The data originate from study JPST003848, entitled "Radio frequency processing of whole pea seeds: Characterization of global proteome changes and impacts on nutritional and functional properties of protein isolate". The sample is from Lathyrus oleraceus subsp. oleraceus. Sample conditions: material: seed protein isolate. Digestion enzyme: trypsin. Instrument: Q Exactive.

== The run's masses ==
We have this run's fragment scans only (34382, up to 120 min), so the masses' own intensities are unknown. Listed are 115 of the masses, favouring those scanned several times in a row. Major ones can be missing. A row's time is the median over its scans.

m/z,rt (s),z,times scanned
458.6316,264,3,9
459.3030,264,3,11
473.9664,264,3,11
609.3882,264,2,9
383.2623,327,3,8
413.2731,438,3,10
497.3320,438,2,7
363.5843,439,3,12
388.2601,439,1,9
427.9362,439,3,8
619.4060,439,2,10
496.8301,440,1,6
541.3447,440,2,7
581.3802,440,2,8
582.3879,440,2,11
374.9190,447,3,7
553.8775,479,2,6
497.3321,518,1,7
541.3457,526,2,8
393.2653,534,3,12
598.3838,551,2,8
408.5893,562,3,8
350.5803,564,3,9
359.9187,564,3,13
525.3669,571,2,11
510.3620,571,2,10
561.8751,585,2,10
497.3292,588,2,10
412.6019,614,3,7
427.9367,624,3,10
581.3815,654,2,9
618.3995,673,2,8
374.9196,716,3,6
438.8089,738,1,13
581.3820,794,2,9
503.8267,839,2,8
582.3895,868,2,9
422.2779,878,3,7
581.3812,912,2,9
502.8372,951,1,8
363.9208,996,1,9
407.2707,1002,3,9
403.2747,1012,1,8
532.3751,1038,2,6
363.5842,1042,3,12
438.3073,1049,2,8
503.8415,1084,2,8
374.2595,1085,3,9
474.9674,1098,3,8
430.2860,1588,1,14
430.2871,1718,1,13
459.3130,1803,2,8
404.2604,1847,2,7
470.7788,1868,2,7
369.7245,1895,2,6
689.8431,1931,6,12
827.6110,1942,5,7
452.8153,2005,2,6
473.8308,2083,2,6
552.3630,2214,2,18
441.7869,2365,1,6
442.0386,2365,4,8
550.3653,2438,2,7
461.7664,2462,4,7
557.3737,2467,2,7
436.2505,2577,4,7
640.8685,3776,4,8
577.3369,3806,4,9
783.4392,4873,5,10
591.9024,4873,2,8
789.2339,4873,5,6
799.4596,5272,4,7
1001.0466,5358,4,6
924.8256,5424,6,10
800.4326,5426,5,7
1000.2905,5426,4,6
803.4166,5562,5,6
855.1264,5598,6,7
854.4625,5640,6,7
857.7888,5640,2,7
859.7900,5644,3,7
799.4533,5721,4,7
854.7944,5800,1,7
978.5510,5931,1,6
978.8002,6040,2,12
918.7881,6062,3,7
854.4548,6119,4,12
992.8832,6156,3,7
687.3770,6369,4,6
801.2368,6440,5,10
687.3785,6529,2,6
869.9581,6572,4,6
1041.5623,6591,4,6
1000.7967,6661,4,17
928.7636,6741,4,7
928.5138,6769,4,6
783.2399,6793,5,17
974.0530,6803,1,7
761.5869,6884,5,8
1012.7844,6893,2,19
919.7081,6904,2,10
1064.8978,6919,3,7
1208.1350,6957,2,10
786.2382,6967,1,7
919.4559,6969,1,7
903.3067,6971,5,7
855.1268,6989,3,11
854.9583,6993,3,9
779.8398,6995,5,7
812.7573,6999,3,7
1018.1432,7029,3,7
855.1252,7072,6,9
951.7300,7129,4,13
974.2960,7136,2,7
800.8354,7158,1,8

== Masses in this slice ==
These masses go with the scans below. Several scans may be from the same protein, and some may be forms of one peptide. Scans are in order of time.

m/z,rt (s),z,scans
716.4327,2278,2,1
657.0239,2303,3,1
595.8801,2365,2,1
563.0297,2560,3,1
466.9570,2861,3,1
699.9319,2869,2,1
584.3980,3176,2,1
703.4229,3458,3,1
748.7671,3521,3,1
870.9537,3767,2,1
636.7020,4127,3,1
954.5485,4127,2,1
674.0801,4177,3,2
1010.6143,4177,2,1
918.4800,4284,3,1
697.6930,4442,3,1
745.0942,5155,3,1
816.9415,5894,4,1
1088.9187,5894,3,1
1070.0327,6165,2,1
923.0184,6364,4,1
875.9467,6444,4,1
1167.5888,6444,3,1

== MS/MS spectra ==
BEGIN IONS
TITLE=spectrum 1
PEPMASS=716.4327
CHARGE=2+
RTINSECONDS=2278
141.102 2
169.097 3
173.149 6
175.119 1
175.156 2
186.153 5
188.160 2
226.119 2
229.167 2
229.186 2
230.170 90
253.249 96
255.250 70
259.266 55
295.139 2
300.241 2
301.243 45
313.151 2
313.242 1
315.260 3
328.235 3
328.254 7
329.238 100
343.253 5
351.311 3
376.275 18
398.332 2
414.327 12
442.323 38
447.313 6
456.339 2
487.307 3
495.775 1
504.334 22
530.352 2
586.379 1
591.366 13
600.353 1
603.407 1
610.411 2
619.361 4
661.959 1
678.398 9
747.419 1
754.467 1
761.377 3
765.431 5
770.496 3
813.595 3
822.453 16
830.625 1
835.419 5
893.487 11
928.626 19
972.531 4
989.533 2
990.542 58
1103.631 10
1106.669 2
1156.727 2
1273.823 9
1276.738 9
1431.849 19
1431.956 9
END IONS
Suggested sequence: [+229.1629]-VIPAGSSSGAK[+229.1629]
Confidence: near certain
Identified fragments: 376.275: y1, 447.313: y2, 504.334: y3, 591.366: y4, 678.398: y5, 765.431: y6, 822.453: y7, 893.487: y8, 990.542: y9, 495.775: y9(2+), 1103.631: y10, 329.238: b1, 442.323: b2, 610.411: b4, 754.467: b6, 487.307: y3-17, 747.419: y6-18, 972.531: y9-18, 301.243: a1, 414.327: a2, 1431.849: precursor, 141.102: internal PA-28, 169.097: internal PA, 226.119: internal PAG, 313.151: internal PAGS, 230.170: cleaved tag

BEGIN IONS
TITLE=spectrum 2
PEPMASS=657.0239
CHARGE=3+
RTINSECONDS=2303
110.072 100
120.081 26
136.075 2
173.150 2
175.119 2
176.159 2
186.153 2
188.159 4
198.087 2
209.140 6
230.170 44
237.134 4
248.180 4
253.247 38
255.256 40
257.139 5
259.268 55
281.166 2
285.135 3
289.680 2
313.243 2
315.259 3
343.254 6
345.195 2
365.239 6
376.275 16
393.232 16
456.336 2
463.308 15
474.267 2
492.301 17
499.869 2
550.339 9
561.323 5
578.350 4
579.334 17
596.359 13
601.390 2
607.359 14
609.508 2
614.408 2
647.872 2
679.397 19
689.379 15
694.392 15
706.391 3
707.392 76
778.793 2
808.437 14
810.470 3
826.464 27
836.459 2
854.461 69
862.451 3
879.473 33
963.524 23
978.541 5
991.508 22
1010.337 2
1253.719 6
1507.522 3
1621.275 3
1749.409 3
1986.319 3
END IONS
Suggested sequence: [+229.1629]-YVSQFHVANSGSSK[+229.1629]
Confidence: near certain
Identified fragments: 376.275: y1, 463.308: y2, 550.339: y3, 607.359: y4, 694.392: y5, 808.437: y6, 879.473: y7, 978.541: y8, 393.232: b1, 492.301: b2, 579.334: b3, 707.392: b4, 854.461: b5, 862.451: y7-17, 561.323: b3-18, 689.379: b4-18, 365.239: a1, 679.397: a4, 826.464: a5, 209.140: internal HV-28, 237.134: internal HV, 257.139: internal FH-28, 285.135: internal FH, 110.072: immonium H, 120.081: immonium F, 136.075: immonium Y, 230.170: cleaved tag

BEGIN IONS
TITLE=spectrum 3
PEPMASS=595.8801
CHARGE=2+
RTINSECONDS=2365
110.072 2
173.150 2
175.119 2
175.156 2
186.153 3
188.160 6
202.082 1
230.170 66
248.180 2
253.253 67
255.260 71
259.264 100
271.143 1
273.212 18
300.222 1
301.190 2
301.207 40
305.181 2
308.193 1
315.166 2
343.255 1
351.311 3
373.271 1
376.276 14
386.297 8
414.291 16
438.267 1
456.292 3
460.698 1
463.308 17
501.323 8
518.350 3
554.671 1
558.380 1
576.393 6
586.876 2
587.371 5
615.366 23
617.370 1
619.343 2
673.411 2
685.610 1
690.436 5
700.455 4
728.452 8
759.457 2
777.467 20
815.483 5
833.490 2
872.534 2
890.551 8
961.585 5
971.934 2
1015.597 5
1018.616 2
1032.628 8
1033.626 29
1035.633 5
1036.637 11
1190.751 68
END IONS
Suggested sequence: [+229.1629]-AISNLSK[+229.1629]
Confidence: near certain
Identified fragments: 376.276: y1, 463.308: y2, 576.393: y3, 690.436: y4, 777.467: y5, 890.551: y6, 301.207: b1, 414.291: b2, 501.323: b3, 615.366: b4, 728.452: b5, 815.483: b6, 558.380: y3-18, 673.411: y4-17, 759.457: y5-18, 872.534: y6-18, 273.212: a1, 386.297: a2, 700.455: a5, 586.876: precursor-18(2+), 587.371: precursor-17(2+), 1190.751: precursor, 315.166: internal ISN, 230.170: cleaved tag

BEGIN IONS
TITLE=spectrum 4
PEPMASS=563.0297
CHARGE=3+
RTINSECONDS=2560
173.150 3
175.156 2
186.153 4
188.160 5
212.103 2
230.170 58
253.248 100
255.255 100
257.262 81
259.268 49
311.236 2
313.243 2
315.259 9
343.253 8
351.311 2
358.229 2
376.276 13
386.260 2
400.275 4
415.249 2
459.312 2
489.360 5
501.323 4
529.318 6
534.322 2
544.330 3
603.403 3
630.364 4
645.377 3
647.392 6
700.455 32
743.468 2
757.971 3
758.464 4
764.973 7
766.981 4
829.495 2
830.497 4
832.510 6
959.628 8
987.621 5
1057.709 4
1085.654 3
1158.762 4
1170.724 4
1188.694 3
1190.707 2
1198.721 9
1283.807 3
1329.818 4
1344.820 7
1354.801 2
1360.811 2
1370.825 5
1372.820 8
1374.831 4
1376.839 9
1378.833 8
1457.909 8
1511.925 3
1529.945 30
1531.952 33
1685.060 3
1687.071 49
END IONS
Suggested sequence: [+229.1629]-LGETK[+229.1629]PNLK[+229.1629]
Confidence: near certain
Identified fragments: 376.276: y1, 489.360: y2, 603.403: y3, 700.455: y4, 1057.709: y5, 1158.762: y6, 1344.820: y8, 343.253: b1, 400.275: b2, 529.318: b3, 630.364: b4, 987.621: b5, 1198.721: b7, 315.259: a1, 501.323: a3, 959.628: a5, 1170.724: a7, 1687.071: precursor, 230.170: cleaved tag

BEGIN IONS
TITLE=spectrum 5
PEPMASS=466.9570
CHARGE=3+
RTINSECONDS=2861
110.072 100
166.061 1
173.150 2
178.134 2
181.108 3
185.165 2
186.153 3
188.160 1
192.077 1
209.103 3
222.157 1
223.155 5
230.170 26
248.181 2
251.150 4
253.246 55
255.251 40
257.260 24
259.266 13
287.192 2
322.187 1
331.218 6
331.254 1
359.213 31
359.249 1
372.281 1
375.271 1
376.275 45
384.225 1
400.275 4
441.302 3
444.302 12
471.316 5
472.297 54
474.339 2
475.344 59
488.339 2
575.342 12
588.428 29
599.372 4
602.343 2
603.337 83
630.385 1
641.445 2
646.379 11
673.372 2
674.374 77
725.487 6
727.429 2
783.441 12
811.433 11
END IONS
Suggested sequence: [+229.1629]-ELMAHLVK[+229.1629]
Confidence: near certain
Identified fragments: 376.275: y1, 475.344: y2, 588.428: y3, 725.487: y4, 359.213: b1, 472.297: b2, 603.337: b3, 674.374: b4, 811.433: b5, 359.249: y1-17, 331.218: a1, 444.302: a2, 575.342: a3, 646.379: a4, 783.441: a5, 181.108: internal AH-28, 209.103: internal AH, 223.155: internal HL-28, 251.150: internal HL, 322.187: internal AHL, 110.072: immonium H, 230.170: cleaved tag

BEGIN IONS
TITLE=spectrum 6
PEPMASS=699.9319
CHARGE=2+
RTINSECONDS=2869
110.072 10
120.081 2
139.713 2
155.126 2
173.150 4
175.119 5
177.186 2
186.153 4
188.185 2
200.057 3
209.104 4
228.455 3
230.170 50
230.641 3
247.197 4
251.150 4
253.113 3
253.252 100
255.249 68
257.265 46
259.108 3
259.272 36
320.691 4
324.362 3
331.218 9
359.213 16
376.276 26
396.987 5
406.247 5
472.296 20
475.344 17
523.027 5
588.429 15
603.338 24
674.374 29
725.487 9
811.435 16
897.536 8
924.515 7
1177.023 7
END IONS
The same neutral mass as scan 5, at another charge and at about the same time. Recurring here: scan 5's b2, b3, b4, b5, y1, y2, y3 and y4.
Suggested sequence: [+229.1629]-ELMAHLVK[+229.1629]
Confidence: near certain
Identified fragments: 376.276: y1, 475.344: y2, 588.429: y3, 725.487: y4, 359.213: b1, 472.296: b2, 603.338: b3, 674.374: b4, 811.435: b5, 924.515: b6, 331.218: a1, 110.072: immonium H, 230.170: cleaved tag

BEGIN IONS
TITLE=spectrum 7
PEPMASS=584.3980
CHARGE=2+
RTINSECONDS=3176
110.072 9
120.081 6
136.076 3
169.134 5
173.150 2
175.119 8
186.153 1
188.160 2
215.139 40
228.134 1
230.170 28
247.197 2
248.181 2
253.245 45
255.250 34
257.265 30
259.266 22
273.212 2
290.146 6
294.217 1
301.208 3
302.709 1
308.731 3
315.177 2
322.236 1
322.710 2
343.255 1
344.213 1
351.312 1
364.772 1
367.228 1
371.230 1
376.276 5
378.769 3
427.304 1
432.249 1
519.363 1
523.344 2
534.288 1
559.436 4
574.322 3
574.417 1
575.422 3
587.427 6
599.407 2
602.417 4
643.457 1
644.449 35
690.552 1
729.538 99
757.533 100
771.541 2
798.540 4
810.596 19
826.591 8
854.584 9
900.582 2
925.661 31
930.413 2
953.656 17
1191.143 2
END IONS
Suggested sequence: [+229.1629]-K[+229.1629]GIPVPV
Confidence: very likely
Identified fragments: 215.139: y2, 587.427: b1, 644.449: b2, 757.533: b3, 854.584: b4, 953.656: b5, 559.436: a1, 729.538: a3, 826.591: a4, 925.661: a5, 230.170: cleaved tag

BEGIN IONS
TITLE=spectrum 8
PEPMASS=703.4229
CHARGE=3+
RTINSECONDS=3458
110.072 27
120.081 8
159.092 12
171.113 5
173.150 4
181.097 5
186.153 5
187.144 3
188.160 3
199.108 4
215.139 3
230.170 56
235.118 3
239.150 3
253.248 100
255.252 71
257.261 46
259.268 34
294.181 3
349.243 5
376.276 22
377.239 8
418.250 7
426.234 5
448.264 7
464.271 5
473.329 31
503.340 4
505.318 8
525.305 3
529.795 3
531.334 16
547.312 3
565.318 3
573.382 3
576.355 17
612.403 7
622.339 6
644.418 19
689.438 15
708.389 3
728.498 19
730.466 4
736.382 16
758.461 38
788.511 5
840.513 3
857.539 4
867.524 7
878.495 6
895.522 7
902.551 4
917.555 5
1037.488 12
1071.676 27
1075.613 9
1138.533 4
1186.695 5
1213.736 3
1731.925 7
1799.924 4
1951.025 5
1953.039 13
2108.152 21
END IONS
Suggested sequence: [+229.1629]-TSLLNHPTLNVIAEK[+229.1629]
Confidence: near certain
Identified fragments: 376.276: y1, 505.318: y2, 576.355: y3, 689.438: y4, 788.511: y5, 902.551: y6, 1213.736: y9, 418.250: b2, 531.334: b3, 644.418: b4, 758.461: b5, 895.522: b6, 448.264: b6(2+), 547.312: b8(2+), 878.495: b6-17, 1075.613: b8-18, 503.340: a3, 730.466: a5, 867.524: a6, 426.234: internal PTLN, 525.305: internal PTLNV, 110.072: immonium H, 230.170: cleaved tag
Probable co-eluting peptide: [+229.1629]-FSTGNWDTLEVRPK[+229.1629] (3+, m/z 703.39): 464.271: b2, 473.329: y2, 565.318: b3, 622.339: b4, 728.498: y4, 736.382: b5, 857.539: y5, 1037.488: b7, 1071.676: y7, 1138.533: b8, 1186.695: y8, 1731.925: y13

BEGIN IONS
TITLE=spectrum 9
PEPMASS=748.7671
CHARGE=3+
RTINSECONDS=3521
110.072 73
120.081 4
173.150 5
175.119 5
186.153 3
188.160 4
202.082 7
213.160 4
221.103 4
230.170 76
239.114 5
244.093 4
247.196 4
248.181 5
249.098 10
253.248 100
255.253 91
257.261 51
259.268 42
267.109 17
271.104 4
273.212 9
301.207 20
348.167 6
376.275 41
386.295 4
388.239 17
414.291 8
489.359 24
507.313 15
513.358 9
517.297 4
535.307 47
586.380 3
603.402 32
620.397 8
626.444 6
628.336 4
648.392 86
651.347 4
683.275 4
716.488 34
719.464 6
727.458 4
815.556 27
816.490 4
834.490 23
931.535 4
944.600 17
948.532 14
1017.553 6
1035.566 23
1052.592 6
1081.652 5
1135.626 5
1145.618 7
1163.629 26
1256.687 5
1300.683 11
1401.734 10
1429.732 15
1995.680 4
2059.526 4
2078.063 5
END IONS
Suggested sequence: [+229.1629]-ASFLVSNSQHEVLNLK[+229.1629]
Confidence: near certain
Identified fragments: 376.275: y1, 489.359: y2, 603.402: y3, 716.488: y4, 815.556: y5, 944.600: y6, 1081.652: y7, 301.207: b1, 388.239: b2, 535.307: b3, 648.392: b4, 834.490: b6, 948.532: b7, 1035.566: b8, 1163.629: b9, 1300.683: b10, 1429.732: b11, 586.380: y3-17, 517.297: b3-18, 1017.553: b8-18, 1145.618: b9-18, 273.212: a1, 507.313: a3, 620.397: a4, 1135.626: a9, 1401.734: a11, 202.082: internal SN, 213.160: internal LV, 239.114: internal HE-28, 249.098: internal HE-18, 267.109: internal HE, 110.072: immonium H, 120.081: immonium F, 230.170: cleaved tag

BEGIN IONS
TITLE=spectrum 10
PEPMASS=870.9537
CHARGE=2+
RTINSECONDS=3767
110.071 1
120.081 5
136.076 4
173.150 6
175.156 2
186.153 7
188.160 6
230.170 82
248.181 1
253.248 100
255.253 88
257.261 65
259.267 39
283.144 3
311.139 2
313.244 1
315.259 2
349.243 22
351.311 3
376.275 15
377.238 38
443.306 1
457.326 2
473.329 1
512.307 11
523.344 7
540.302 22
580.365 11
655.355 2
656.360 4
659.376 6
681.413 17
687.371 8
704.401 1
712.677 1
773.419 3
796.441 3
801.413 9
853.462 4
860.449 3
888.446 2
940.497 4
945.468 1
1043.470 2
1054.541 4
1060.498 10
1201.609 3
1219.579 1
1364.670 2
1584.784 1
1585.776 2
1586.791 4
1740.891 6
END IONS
Suggested sequence: [+229.1629]-FYFNSGDTGFK[+229.1629]
Confidence: near certain
Identified fragments: 376.275: y1, 523.344: y2, 580.365: y3, 681.413: y4, 796.441: y5, 853.462: y6, 940.497: y7, 1054.541: y8, 1201.609: y9, 1364.670: y10, 377.238: b1, 540.302: b2, 687.371: b3, 801.413: b4, 888.446: b5, 945.468: b6, 1060.498: b7, 1043.470: b7-17, 349.243: a1, 512.307: a2, 659.376: a3, 773.419: a4, 860.449: a5, 1740.891: precursor, 120.081: immonium F, 136.076: immonium Y, 230.170: cleaved tag

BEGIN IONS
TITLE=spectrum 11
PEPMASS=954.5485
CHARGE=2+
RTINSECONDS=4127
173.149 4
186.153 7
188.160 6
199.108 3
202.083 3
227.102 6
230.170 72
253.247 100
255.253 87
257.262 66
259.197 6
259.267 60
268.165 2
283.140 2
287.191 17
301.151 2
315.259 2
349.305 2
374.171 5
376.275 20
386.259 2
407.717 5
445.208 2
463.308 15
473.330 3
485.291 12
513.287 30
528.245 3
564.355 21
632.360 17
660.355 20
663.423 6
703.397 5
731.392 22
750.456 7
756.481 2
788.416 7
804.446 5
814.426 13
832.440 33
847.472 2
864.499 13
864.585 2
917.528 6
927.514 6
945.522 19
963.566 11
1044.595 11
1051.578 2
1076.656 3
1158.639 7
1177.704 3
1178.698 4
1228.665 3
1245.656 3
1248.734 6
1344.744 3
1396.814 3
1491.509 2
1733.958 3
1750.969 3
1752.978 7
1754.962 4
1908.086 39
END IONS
Suggested sequence: [+229.1629]-GPEFATIVNSVTSK[+229.1629]
Confidence: near certain
Identified fragments: 376.275: y1, 463.308: y2, 564.355: y3, 663.423: y4, 750.456: y5, 864.499: y6, 963.566: y7, 1076.656: y8, 1177.704: y9, 1248.734: y10, 287.191: b1, 513.287: b3, 660.355: b4, 731.392: b5, 832.440: b6, 945.522: b7, 1044.595: b8, 1158.639: b9, 1245.656: b10, 1344.744: b11, 847.472: y6-17, 814.426: b6-18, 927.514: b7-18, 259.197: a1, 485.291: a3, 632.360: a4, 703.397: a5, 804.446: a6, 917.528: a7, 1908.086: precursor, 283.140: internal VNS-18, 301.151: internal VNS, 374.171: internal PEF, 445.208: internal PEFA, 230.170: cleaved tag, 1178.698: y9 iso1

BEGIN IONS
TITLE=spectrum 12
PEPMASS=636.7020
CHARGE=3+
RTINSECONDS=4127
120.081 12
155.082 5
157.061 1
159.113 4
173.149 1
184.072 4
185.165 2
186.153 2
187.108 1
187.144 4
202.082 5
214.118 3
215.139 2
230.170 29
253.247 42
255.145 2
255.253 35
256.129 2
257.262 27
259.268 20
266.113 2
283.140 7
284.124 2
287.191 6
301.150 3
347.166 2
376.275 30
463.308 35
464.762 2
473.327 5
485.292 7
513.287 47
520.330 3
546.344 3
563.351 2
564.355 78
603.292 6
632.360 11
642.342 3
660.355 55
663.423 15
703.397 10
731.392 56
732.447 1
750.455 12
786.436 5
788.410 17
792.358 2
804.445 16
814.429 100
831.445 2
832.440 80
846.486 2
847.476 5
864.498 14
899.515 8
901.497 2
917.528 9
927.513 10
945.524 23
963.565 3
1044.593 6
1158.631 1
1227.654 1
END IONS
Same neutral mass as scan 11, in a different charge state and at about the same time. Recurring here: that scan's b9, y1, y2, y3, y4, y5, y6 and y7.
Suggested sequence: [+229.1629]-GPEFATIVNSVTSK[+229.1629]
Confidence: near certain
Identified fragments: 376.275: y1, 463.308: y2, 564.355: y3, 663.423: y4, 750.455: y5, 864.498: y6, 963.565: y7, 287.191: b1, 513.287: b3, 660.355: b4, 731.392: b5, 832.440: b6, 945.524: b7, 1044.593: b8, 1158.631: b9, 546.344: y3-18, 732.447: y5-18, 846.486: y6-18, 847.476: y6-17, 642.342: b4-18, 814.429: b6-18, 927.513: b7-18, 1227.654: b10-18, 485.292: a3, 632.360: a4, 703.397: a5, 804.445: a6, 917.528: a7, 159.113: internal SV-28, 184.072: internal NS-18, 187.108: internal SV, 187.144: internal TI-28, 202.082: internal NS, 214.118: internal VN, 215.139: internal TI, 283.140: internal VNS-18, 301.150: internal VNS, 120.081: immonium F, 230.170: cleaved tag

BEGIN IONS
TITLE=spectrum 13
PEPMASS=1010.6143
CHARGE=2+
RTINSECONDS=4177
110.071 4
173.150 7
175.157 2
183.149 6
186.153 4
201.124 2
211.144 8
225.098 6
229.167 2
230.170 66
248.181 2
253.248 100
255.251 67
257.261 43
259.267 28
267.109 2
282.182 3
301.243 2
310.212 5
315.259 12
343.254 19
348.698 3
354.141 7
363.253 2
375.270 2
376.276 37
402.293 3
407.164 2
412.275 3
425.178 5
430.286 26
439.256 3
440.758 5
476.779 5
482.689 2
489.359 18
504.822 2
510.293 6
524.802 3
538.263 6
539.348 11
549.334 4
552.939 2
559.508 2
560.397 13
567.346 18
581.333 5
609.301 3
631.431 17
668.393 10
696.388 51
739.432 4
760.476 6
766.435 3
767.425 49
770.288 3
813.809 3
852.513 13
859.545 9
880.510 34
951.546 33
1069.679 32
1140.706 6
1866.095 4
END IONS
Suggested sequence: [+229.1629]-LSHEALAPLVEAALK[+229.1629]
Confidence: near certain
Identified fragments: 376.276: y1, 489.359: y2, 560.397: y3, 631.431: y4, 760.476: y5, 859.545: y6, 1069.679: y8, 343.254: b1, 430.286: b2, 567.346: b3, 696.388: b4, 767.425: b5, 880.510: b6, 951.546: b7, 524.802: b8(2+), 766.435: b13(2+), 412.275: b2-18, 549.334: b3-18, 315.259: a1, 402.293: a2, 539.348: a3, 668.393: a4, 739.432: a5, 852.513: a6, 183.149: internal PL-28, 211.144: internal PL, 225.098: internal SH, 267.109: internal HE, 282.182: internal LAP, 310.212: internal PLV, 354.141: internal SHE, 425.178: internal SHEA, 439.256: internal PLVE, 510.293: internal PLVEA, 581.333: internal PLVEAA, 110.071: immonium H, 230.170: cleaved tag

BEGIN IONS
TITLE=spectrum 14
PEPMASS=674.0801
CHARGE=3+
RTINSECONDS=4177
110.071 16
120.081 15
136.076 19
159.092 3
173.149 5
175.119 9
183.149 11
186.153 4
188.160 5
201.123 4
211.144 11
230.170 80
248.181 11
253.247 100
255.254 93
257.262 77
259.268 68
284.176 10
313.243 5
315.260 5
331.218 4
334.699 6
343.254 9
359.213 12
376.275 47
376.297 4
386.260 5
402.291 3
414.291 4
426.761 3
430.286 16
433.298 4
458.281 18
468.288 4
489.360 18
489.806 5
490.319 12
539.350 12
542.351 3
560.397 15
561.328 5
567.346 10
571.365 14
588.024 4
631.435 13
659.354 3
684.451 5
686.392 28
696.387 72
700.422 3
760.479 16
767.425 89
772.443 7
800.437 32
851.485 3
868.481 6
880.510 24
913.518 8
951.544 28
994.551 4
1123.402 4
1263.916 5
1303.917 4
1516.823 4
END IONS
Same neutral mass as scan 13, in a different charge state and at about the same time. Shared peaks include that scan's b5, b6, b7, y1, y2, y3, y4 and y5.
Suggested sequence: [+229.1629]-LSHEALAPLVEAALK[+229.1629]
Confidence: near certain
Identified fragments: 376.275: y1, 489.360: y2, 560.397: y3, 631.435: y4, 760.479: y5, 343.254: b1, 430.286: b2, 567.346: b3, 284.176: b3(2+), 696.387: b4, 767.425: b5, 880.510: b6, 951.544: b7, 686.392: b11-18(2+), 315.260: a1, 402.291: a2, 539.350: a3, 110.071: immonium H, 230.170: cleaved tag

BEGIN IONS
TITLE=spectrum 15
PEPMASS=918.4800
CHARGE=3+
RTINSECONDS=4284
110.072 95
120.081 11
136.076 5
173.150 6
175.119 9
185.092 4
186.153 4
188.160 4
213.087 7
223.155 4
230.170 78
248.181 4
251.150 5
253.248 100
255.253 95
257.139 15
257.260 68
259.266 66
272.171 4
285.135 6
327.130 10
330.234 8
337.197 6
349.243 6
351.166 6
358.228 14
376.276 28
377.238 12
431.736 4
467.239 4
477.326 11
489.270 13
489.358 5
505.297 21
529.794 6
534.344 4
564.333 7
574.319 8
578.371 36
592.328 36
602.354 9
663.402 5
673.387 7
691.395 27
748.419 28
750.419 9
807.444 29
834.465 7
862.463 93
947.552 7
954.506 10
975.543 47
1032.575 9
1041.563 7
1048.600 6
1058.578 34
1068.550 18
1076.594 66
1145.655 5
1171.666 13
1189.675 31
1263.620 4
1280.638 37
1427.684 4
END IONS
Suggested sequence: [+229.1629]-FQSVGNITLHFPDNFGGDTTK[+229.1629]
Confidence: near certain
Identified fragments: 376.276: y1, 477.326: y2, 578.371: y3, 750.419: y5, 807.444: y6, 954.506: y7, 1068.550: y8, 1280.638: y10, 377.238: b1, 505.297: b2, 592.328: b3, 691.395: b4, 748.419: b5, 862.463: b6, 975.543: b7, 1076.594: b8, 1189.675: b9, 574.319: b3-18, 673.387: b4-18, 1058.578: b8-18, 1171.666: b9-18, 349.243: a1, 564.333: a3, 663.402: a4, 834.465: a6, 947.552: a7, 1048.600: a8, 185.092: internal PD-28, 213.087: internal PD, 223.155: internal LH-28, 251.150: internal LH, 257.139: internal HF-28, 285.135: internal HF, 327.130: internal PDN, 110.072: immonium H, 120.081: immonium F, 230.170: cleaved tag

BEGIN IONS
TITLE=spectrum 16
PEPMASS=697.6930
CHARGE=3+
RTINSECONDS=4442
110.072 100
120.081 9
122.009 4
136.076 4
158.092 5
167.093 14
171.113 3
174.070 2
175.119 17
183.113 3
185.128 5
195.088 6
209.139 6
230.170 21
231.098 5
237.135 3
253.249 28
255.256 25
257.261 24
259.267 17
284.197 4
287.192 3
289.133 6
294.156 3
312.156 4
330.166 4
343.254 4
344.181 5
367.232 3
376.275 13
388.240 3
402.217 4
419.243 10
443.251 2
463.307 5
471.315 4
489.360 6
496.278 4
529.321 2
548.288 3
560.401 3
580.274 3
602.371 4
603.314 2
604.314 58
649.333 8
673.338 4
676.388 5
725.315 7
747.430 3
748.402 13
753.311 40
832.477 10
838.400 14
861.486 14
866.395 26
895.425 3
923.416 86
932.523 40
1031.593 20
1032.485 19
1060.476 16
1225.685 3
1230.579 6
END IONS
Suggested sequence: [+229.1629]-GTTDC[+45.9877]LGHVALVTELMR
Confidence: very likely
Identified fragments: 175.119: y1, 419.243: y3, 548.288: y4, 649.333: y5, 748.402: y6, 861.486: y7, 932.523: y8, 1031.593: y9, 287.192: b1, 388.240: b2, 604.314: b4, 753.311: b5, 866.395: b6, 923.416: b7, 1060.476: b8, 580.274: b9(2+), 1230.579: b10, 158.092: y1-17, 289.133: y2-17, 402.217: y3-17, 725.315: a5, 838.400: a6, 895.425: a7, 1032.485: a8, 167.093: internal GH-28, 171.113: internal LG, 185.128: internal AL, 195.088: internal GH, 209.139: internal HV-28, 231.098: internal TE, 237.135: internal HV, 284.197: internal VAL, 294.156: internal GHV, 312.156: internal VTE-18, 330.166: internal VTE, 344.181: internal TEL, 443.251: internal LVTE, 110.072: immonium H, 230.170: cleaved tag

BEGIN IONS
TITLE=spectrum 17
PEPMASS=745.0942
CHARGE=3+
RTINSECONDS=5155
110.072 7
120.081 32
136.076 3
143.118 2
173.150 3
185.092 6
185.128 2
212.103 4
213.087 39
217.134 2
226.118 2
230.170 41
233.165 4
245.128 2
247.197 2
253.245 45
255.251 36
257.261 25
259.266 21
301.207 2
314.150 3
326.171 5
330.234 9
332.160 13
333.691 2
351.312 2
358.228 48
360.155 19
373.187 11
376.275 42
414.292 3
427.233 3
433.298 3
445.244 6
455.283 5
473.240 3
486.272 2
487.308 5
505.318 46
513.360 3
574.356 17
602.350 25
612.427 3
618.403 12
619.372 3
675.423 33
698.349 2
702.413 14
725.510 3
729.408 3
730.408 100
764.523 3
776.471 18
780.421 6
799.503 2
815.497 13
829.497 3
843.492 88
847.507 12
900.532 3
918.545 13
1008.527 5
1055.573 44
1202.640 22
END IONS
Suggested sequence: [+229.1629]-QPFQLPDFIAATGIEK[+229.1629]
Confidence: near certain
Identified fragments: 376.275: y1, 505.318: y2, 618.403: y3, 675.423: y4, 776.471: y5, 847.507: y6, 918.545: y7, 358.228: b1, 455.283: b2, 602.350: b3, 730.408: b4, 843.492: b5, 1055.573: b7, 1202.640: b8, 487.308: y2-18, 829.497: y6-18, 900.532: y7-18, 330.234: a1, 574.356: a3, 702.413: a4, 815.497: a5, 185.092: internal PD-28, 185.128: internal IA, 213.087: internal PD, 217.134: internal PF-28, 245.128: internal PF, 326.171: internal LPD, 360.155: internal PDF, 373.187: internal PFQ, 473.240: internal LPDF, 486.272: internal PFQL, 698.349: internal PFQLPD, 120.081: immonium F, 230.170: cleaved tag

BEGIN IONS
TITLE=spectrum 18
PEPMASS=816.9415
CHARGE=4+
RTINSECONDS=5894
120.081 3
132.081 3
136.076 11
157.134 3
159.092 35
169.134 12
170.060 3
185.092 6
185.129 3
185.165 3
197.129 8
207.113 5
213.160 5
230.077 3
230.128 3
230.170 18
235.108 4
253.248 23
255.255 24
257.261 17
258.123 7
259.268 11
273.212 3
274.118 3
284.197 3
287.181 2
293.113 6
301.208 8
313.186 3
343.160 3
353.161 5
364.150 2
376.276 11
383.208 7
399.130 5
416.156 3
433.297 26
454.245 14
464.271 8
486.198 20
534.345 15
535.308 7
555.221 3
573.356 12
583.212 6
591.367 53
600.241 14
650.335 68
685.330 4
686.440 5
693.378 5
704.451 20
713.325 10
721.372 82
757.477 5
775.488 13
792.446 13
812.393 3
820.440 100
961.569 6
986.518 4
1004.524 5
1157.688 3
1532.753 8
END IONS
Suggested sequence: [+229.1629]-AYADAVPSWDNIVIAYEPVWAIGTGK[+229.1629]
Confidence: near certain
Identified fragments: 376.276: y1, 433.297: y2, 534.345: y3, 591.367: y4, 704.451: y5, 775.488: y6, 961.569: y7, 1157.688: y9, 301.208: b1, 464.271: b2, 535.308: b3, 650.335: b4, 721.372: b5, 820.440: b6, 1004.524: b8, 1532.753: b12, 573.356: y4-18, 287.181: y4-18(2+), 686.440: y5-18, 757.477: y6-18, 986.518: b8-18, 273.212: a1, 693.378: a5, 792.446: a6, 157.134: internal IA-28, 169.134: internal VP-28, 185.092: internal PS, 185.129: internal IA, 185.165: internal IV-28, 197.129: internal VP, 207.113: internal YA-28, 213.160: internal IV, 230.077: internal DN, 230.128: internal WA-28, 235.108: internal YA, 258.123: internal WA, 274.118: internal SW, 284.197: internal VIA, 293.113: internal YE, 343.160: internal DNI, 364.150: internal AYE, 383.208: internal PVW, 416.156: internal WDN, 454.245: internal PVWA, 486.198: internal PSWD, 600.241: internal PSWDN, 713.325: internal PSWDNI, 136.076: immonium Y, 159.092: immonium W, 230.170: cleaved tag

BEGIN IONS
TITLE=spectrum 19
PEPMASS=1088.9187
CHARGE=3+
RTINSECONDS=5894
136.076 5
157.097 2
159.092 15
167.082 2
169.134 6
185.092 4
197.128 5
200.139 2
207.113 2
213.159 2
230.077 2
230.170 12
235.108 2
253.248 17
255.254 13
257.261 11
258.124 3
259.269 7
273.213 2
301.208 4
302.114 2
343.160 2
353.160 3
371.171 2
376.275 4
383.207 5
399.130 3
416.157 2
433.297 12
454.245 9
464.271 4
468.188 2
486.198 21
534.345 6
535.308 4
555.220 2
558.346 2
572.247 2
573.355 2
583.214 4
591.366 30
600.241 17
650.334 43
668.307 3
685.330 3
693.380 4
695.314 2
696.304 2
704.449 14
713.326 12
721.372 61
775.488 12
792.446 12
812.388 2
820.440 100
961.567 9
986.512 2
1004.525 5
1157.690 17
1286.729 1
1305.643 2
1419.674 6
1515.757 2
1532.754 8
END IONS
The same neutral mass as scan 18, at another charge and at about the same time. Recurring here: that scan's y1, y2, y3, y4, y5, y6, y7 and y9.
Suggested sequence: [+229.1629]-AYADAVPSWDNIVIAYEPVWAIGTGK[+229.1629]
Confidence: near certain
Identified fragments: 376.275: y1, 433.297: y2, 534.345: y3, 591.366: y4, 704.449: y5, 775.488: y6, 961.567: y7, 1157.690: y9, 1286.729: y10, 301.208: b1, 464.271: b2, 535.308: b3, 650.334: b4, 721.372: b5, 820.440: b6, 1004.525: b8, 1305.643: b10, 1419.674: b11, 1532.754: b12, 573.355: y4-18, 986.512: b8-18, 273.213: a1, 693.380: a5, 792.446: a6, 157.097: internal PS-28, 167.082: internal PS-18, 169.134: internal VP-28, 185.092: internal PS, 197.128: internal VP, 207.113: internal YA-28, 213.159: internal IV, 230.077: internal DN, 235.108: internal YA, 258.124: internal WA, 302.114: internal WD, 343.160: internal DNI, 353.160: internal PSW-18, 371.171: internal PSW, 383.207: internal PVW, 416.157: internal WDN, 454.245: internal PVWA, 486.198: internal PSWD, 600.241: internal PSWDN, 713.326: internal PSWDNI, 136.076: immonium Y, 159.092: immonium W, 230.170: cleaved tag

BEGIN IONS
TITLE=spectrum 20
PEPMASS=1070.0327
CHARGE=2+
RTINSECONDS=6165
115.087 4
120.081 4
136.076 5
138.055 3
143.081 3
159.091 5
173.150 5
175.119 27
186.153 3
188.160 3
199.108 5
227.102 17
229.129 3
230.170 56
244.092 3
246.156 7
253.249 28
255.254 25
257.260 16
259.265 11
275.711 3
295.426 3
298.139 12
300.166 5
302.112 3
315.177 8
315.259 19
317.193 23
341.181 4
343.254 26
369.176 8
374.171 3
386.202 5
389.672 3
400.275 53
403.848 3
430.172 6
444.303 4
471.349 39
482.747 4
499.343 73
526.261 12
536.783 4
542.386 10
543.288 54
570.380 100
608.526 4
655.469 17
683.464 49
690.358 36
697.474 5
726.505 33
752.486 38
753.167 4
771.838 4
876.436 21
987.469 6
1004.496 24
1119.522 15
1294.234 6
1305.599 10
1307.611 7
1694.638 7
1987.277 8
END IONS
Suggested sequence: [+229.1629]-IGVAIC[+45.9877]WDQWFPEAAR at M+2
Confidence: very likely
Identified fragments: 175.119: y1, 246.156: y2, 317.193: y3, 543.288: y5, 690.358: y6, 876.436: y7, 1004.496: y8, 1119.522: y9, 1305.599: y10, 343.254: b1, 400.275: b2, 499.343: b3, 570.380: b4, 683.464: b5, 229.129: y2-17, 300.166: y3-17, 526.261: y5-17, 987.469: y8-17, 315.259: a1, 471.349: a3, 542.386: a4, 655.469: a5, 115.087: internal AA-28, 143.081: internal AA, 199.108: internal PE-28, 227.102: internal PE, 244.092: internal DQ, 298.139: internal PEA, 302.112: internal WD, 369.176: internal PEAA, 374.171: internal FPE, 430.172: internal WDQ, 120.081: immonium F, 159.091: immonium W, 230.170: cleaved tag

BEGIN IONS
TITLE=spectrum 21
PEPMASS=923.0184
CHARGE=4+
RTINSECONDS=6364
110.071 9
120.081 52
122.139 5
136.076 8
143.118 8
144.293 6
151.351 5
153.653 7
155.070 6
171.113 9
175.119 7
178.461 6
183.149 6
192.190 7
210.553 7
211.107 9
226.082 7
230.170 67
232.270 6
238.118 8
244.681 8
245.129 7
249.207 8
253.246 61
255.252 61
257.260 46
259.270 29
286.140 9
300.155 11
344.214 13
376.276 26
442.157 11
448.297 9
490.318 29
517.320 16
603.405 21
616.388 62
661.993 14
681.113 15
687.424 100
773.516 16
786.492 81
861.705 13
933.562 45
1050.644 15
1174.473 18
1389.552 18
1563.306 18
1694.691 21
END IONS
Suggested sequence: [+229.1629]-STVVAVFIANEESSAITGVGIDALVQDGLLNK[+229.1629]
Confidence: very likely
Identified fragments: 376.276: y1, 490.318: y2, 603.405: y3, 773.516: y5, 517.320: b3, 616.388: b4, 687.424: b5, 786.492: b6, 933.562: b7, 143.118: internal VA-28, 171.113: internal VA, 286.140: internal GID, 300.155: internal IDA, 120.081: immonium F, 230.170: cleaved tag

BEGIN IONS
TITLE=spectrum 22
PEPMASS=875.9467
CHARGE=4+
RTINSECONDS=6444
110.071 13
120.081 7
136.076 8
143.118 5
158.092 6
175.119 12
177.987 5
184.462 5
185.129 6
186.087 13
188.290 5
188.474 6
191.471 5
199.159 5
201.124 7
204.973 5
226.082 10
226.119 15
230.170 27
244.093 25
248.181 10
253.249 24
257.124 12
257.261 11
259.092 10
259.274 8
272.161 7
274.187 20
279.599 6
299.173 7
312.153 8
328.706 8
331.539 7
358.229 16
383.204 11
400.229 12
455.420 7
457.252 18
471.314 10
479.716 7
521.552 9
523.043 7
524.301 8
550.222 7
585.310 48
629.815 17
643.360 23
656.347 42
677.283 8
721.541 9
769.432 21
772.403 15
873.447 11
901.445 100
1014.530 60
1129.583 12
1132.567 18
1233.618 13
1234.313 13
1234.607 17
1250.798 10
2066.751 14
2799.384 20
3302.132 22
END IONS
Suggested sequence: [+229.1629]-QIGDEEINEEALGQALSAAVTC[+45.9877]TILAGAGPQR
Confidence: very likely
Identified fragments: 175.119: y1, 400.229: y3, 457.252: y4, 585.310: y6, 656.347: y7, 769.432: y8, 1132.567: y11, 1233.618: y12, 873.447: y18(2+), 358.229: b1, 471.314: b2, 643.360: b4, 772.403: b5, 901.445: b6, 1014.530: b7, 158.092: y1-17, 383.204: y3-17, 185.129: internal AL, 186.087: internal GQ, 201.124: internal LS, 226.082: internal NE-18, 226.119: internal PQ, 244.093: internal NE, 257.124: internal GQA, 259.092: internal EE, 272.161: internal ALS, 299.173: internal LGQ, 230.170: cleaved tag

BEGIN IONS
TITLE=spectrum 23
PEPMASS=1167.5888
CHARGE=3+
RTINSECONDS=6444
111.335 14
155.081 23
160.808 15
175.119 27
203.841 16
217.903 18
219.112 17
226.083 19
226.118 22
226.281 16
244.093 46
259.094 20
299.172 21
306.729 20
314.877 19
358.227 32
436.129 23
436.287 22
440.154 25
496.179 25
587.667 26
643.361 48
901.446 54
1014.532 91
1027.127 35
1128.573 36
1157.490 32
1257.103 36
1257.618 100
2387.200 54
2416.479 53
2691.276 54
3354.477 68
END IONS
Same neutral mass as scan 22, in a different charge state and at about the same time. Recurring here: that scan's b1, b4, b6, b7 and y1.
Suggested sequence: [+229.1629]-QIGDEEINEEALGQALSAAVTC[+45.9877]TILAGAGPQR
Confidence: toss-up
Identified fragments: 175.119: y1, 358.227: b1, 643.361: b4, 901.446: b6, 1014.532: b7, 1128.573: b8, 1257.618: b9, 226.118: internal AGP, 299.172: internal LGQ

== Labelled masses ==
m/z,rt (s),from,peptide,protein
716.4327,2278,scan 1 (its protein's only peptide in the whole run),[+229.1629]-VIPAGSSSGAK[+229.1629],Small ribosomal subunit protein uS17 (A0A9D4X9J8) (rests on one peptide)
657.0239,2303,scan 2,[+229.1629]-YVSQFHVANSGSSK[+229.1629],Uncharacterized protein (A0A9D5ACI6)
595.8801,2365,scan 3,[+229.1629]-AISNLSK[+229.1629],Uncharacterized protein (A0A9D5ACI6)
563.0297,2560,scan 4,[+229.1629]-LGETK[+229.1629]PNLK[+229.1629],Acetylornithine deacetylase (A0A9D4YHB1)
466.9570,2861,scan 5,[+229.1629]-ELMAHLVK[+229.1629],PGM1
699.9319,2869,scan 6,[+229.1629]-ELMAHLVK[+229.1629],PGM1
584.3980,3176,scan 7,[+229.1629]-K[+229.1629]GIPVPV,COP9 signalosome complex subunit 4 (A0A9D4VTR6)
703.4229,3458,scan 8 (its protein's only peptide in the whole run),[+229.1629]-TSLLNHPTLNVIAEK[+229.1629],NADPH-dependent aldo-keto reductase (A0A9D4XDK1) (rests on one peptide)
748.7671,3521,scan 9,[+229.1629]-ASFLVSNSQHEVLNLK[+229.1629],COP9 signalosome complex subunit 4 (A0A9D4VTR6)
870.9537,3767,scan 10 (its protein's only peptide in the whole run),[+229.1629]-FYFNSGDTGFK[+229.1629],N-carbamoylputrescine amidase (A0A9D5BNQ5) (rests on one peptide)
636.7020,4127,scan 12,[+229.1629]-GPEFATIVNSVTSK[+229.1629],"Triosephosphate isomerase, chloroplastic (A0A9D5B0R7)"
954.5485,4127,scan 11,[+229.1629]-GPEFATIVNSVTSK[+229.1629],"Triosephosphate isomerase, chloroplastic (A0A9D5B0R7)"
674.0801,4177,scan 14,[+229.1629]-LSHEALAPLVEAALK[+229.1629],PGM1
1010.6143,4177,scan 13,[+229.1629]-LSHEALAPLVEAALK[+229.1629],PGM1
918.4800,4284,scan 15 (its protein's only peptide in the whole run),[+229.1629]-FQSVGNITLHFPDNFGGDTTK[+229.1629],PITH domain-containing protein (A0A9D5H072) (rests on one peptide)
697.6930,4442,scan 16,[+229.1629]-GTTDC[+45.9877]LGHVALVTELMR,Acetylornithine deacetylase (A0A9D4YHB1)
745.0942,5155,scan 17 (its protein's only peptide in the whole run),[+229.1629]-QPFQLPDFIAATGIEK[+229.1629],PSP proline-rich domain-containing protein (A0A9D5BR06) (rests on one peptide)
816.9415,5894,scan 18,[+229.1629]-AYADAVPSWDNIVIAYEPVWAIGTGK[+229.1629],"Triosephosphate isomerase, chloroplastic (A0A9D5B0R7)"
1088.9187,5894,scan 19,[+229.1629]-AYADAVPSWDNIVIAYEPVWAIGTGK[+229.1629],"Triosephosphate isomerase, chloroplastic (A0A9D5B0R7)"
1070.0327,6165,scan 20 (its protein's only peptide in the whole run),[+229.1629]-IGVAIC[+45.9877]WDQWFPEAAR at M+2,N-carbamoylputrescine amidase (A0A9D5BNQ5) (rests on one peptide)
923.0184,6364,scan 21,[+229.1629]-STVVAVFIANEESSAITGVGIDALVQDGLLNK[+229.1629],Acetylornithine deacetylase (A0A9D4YHB1)
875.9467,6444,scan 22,[+229.1629]-QIGDEEINEEALGQALSAAVTC[+45.9877]TILAGAGPQR,COP9 signalosome complex subunit 4 (A0A9D4VTR6)
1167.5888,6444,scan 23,[+229.1629]-QIGDEEINEEALGQALSAAVTC[+45.9877]TILAGAGPQR (uncertain),"COP9 signalosome complex subunit 4 (A0A9D4VTR6), if the peptide is right"

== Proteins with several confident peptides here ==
- Scans 2 and 3: 2 peptides of Uncharacterized protein (KIW84_050534, A0A9D5ACI6). These scans cover residues 45-51 and 111-124 of its 133 residues.
- Scans 4, 16 and 21: 3 peptides of Acetylornithine deacetylase (KIW84_025080, A0A9D4YHB1). These scans cover residues 129-145 and 147-187 of its 438 residues.
- Scans 5, 6, 13 and 14: 2 peptides of Phosphoglucomutase, cytoplasmic (PGM1, Q9SM60). These scans cover residues 459-466 and 551-565 of its 582 residues.
- Scans 7, 9 and 22: 3 peptides of COP9 signalosome complex subunit 4 (KIW84_074812, A0A9D4VTR6). These scans cover residues 163-178, 210-241 and 391-397 of its 397 residues. Scan 23 may belong here too.
- Scans 10 and 20: 2 peptides of N-carbamoylputrescine amidase (KIW84_014776, A0A9D5BNQ5). These scans cover residues 133-143 and 152-167 of its 299 residues.
- Scans 11, 12, 18 and 19: 2 peptides of Triosephosphate isomerase, chloroplastic (KIW84_031555, A0A9D5B0R7). These scans cover residues 205-230 and 294-307 of its 311 residues.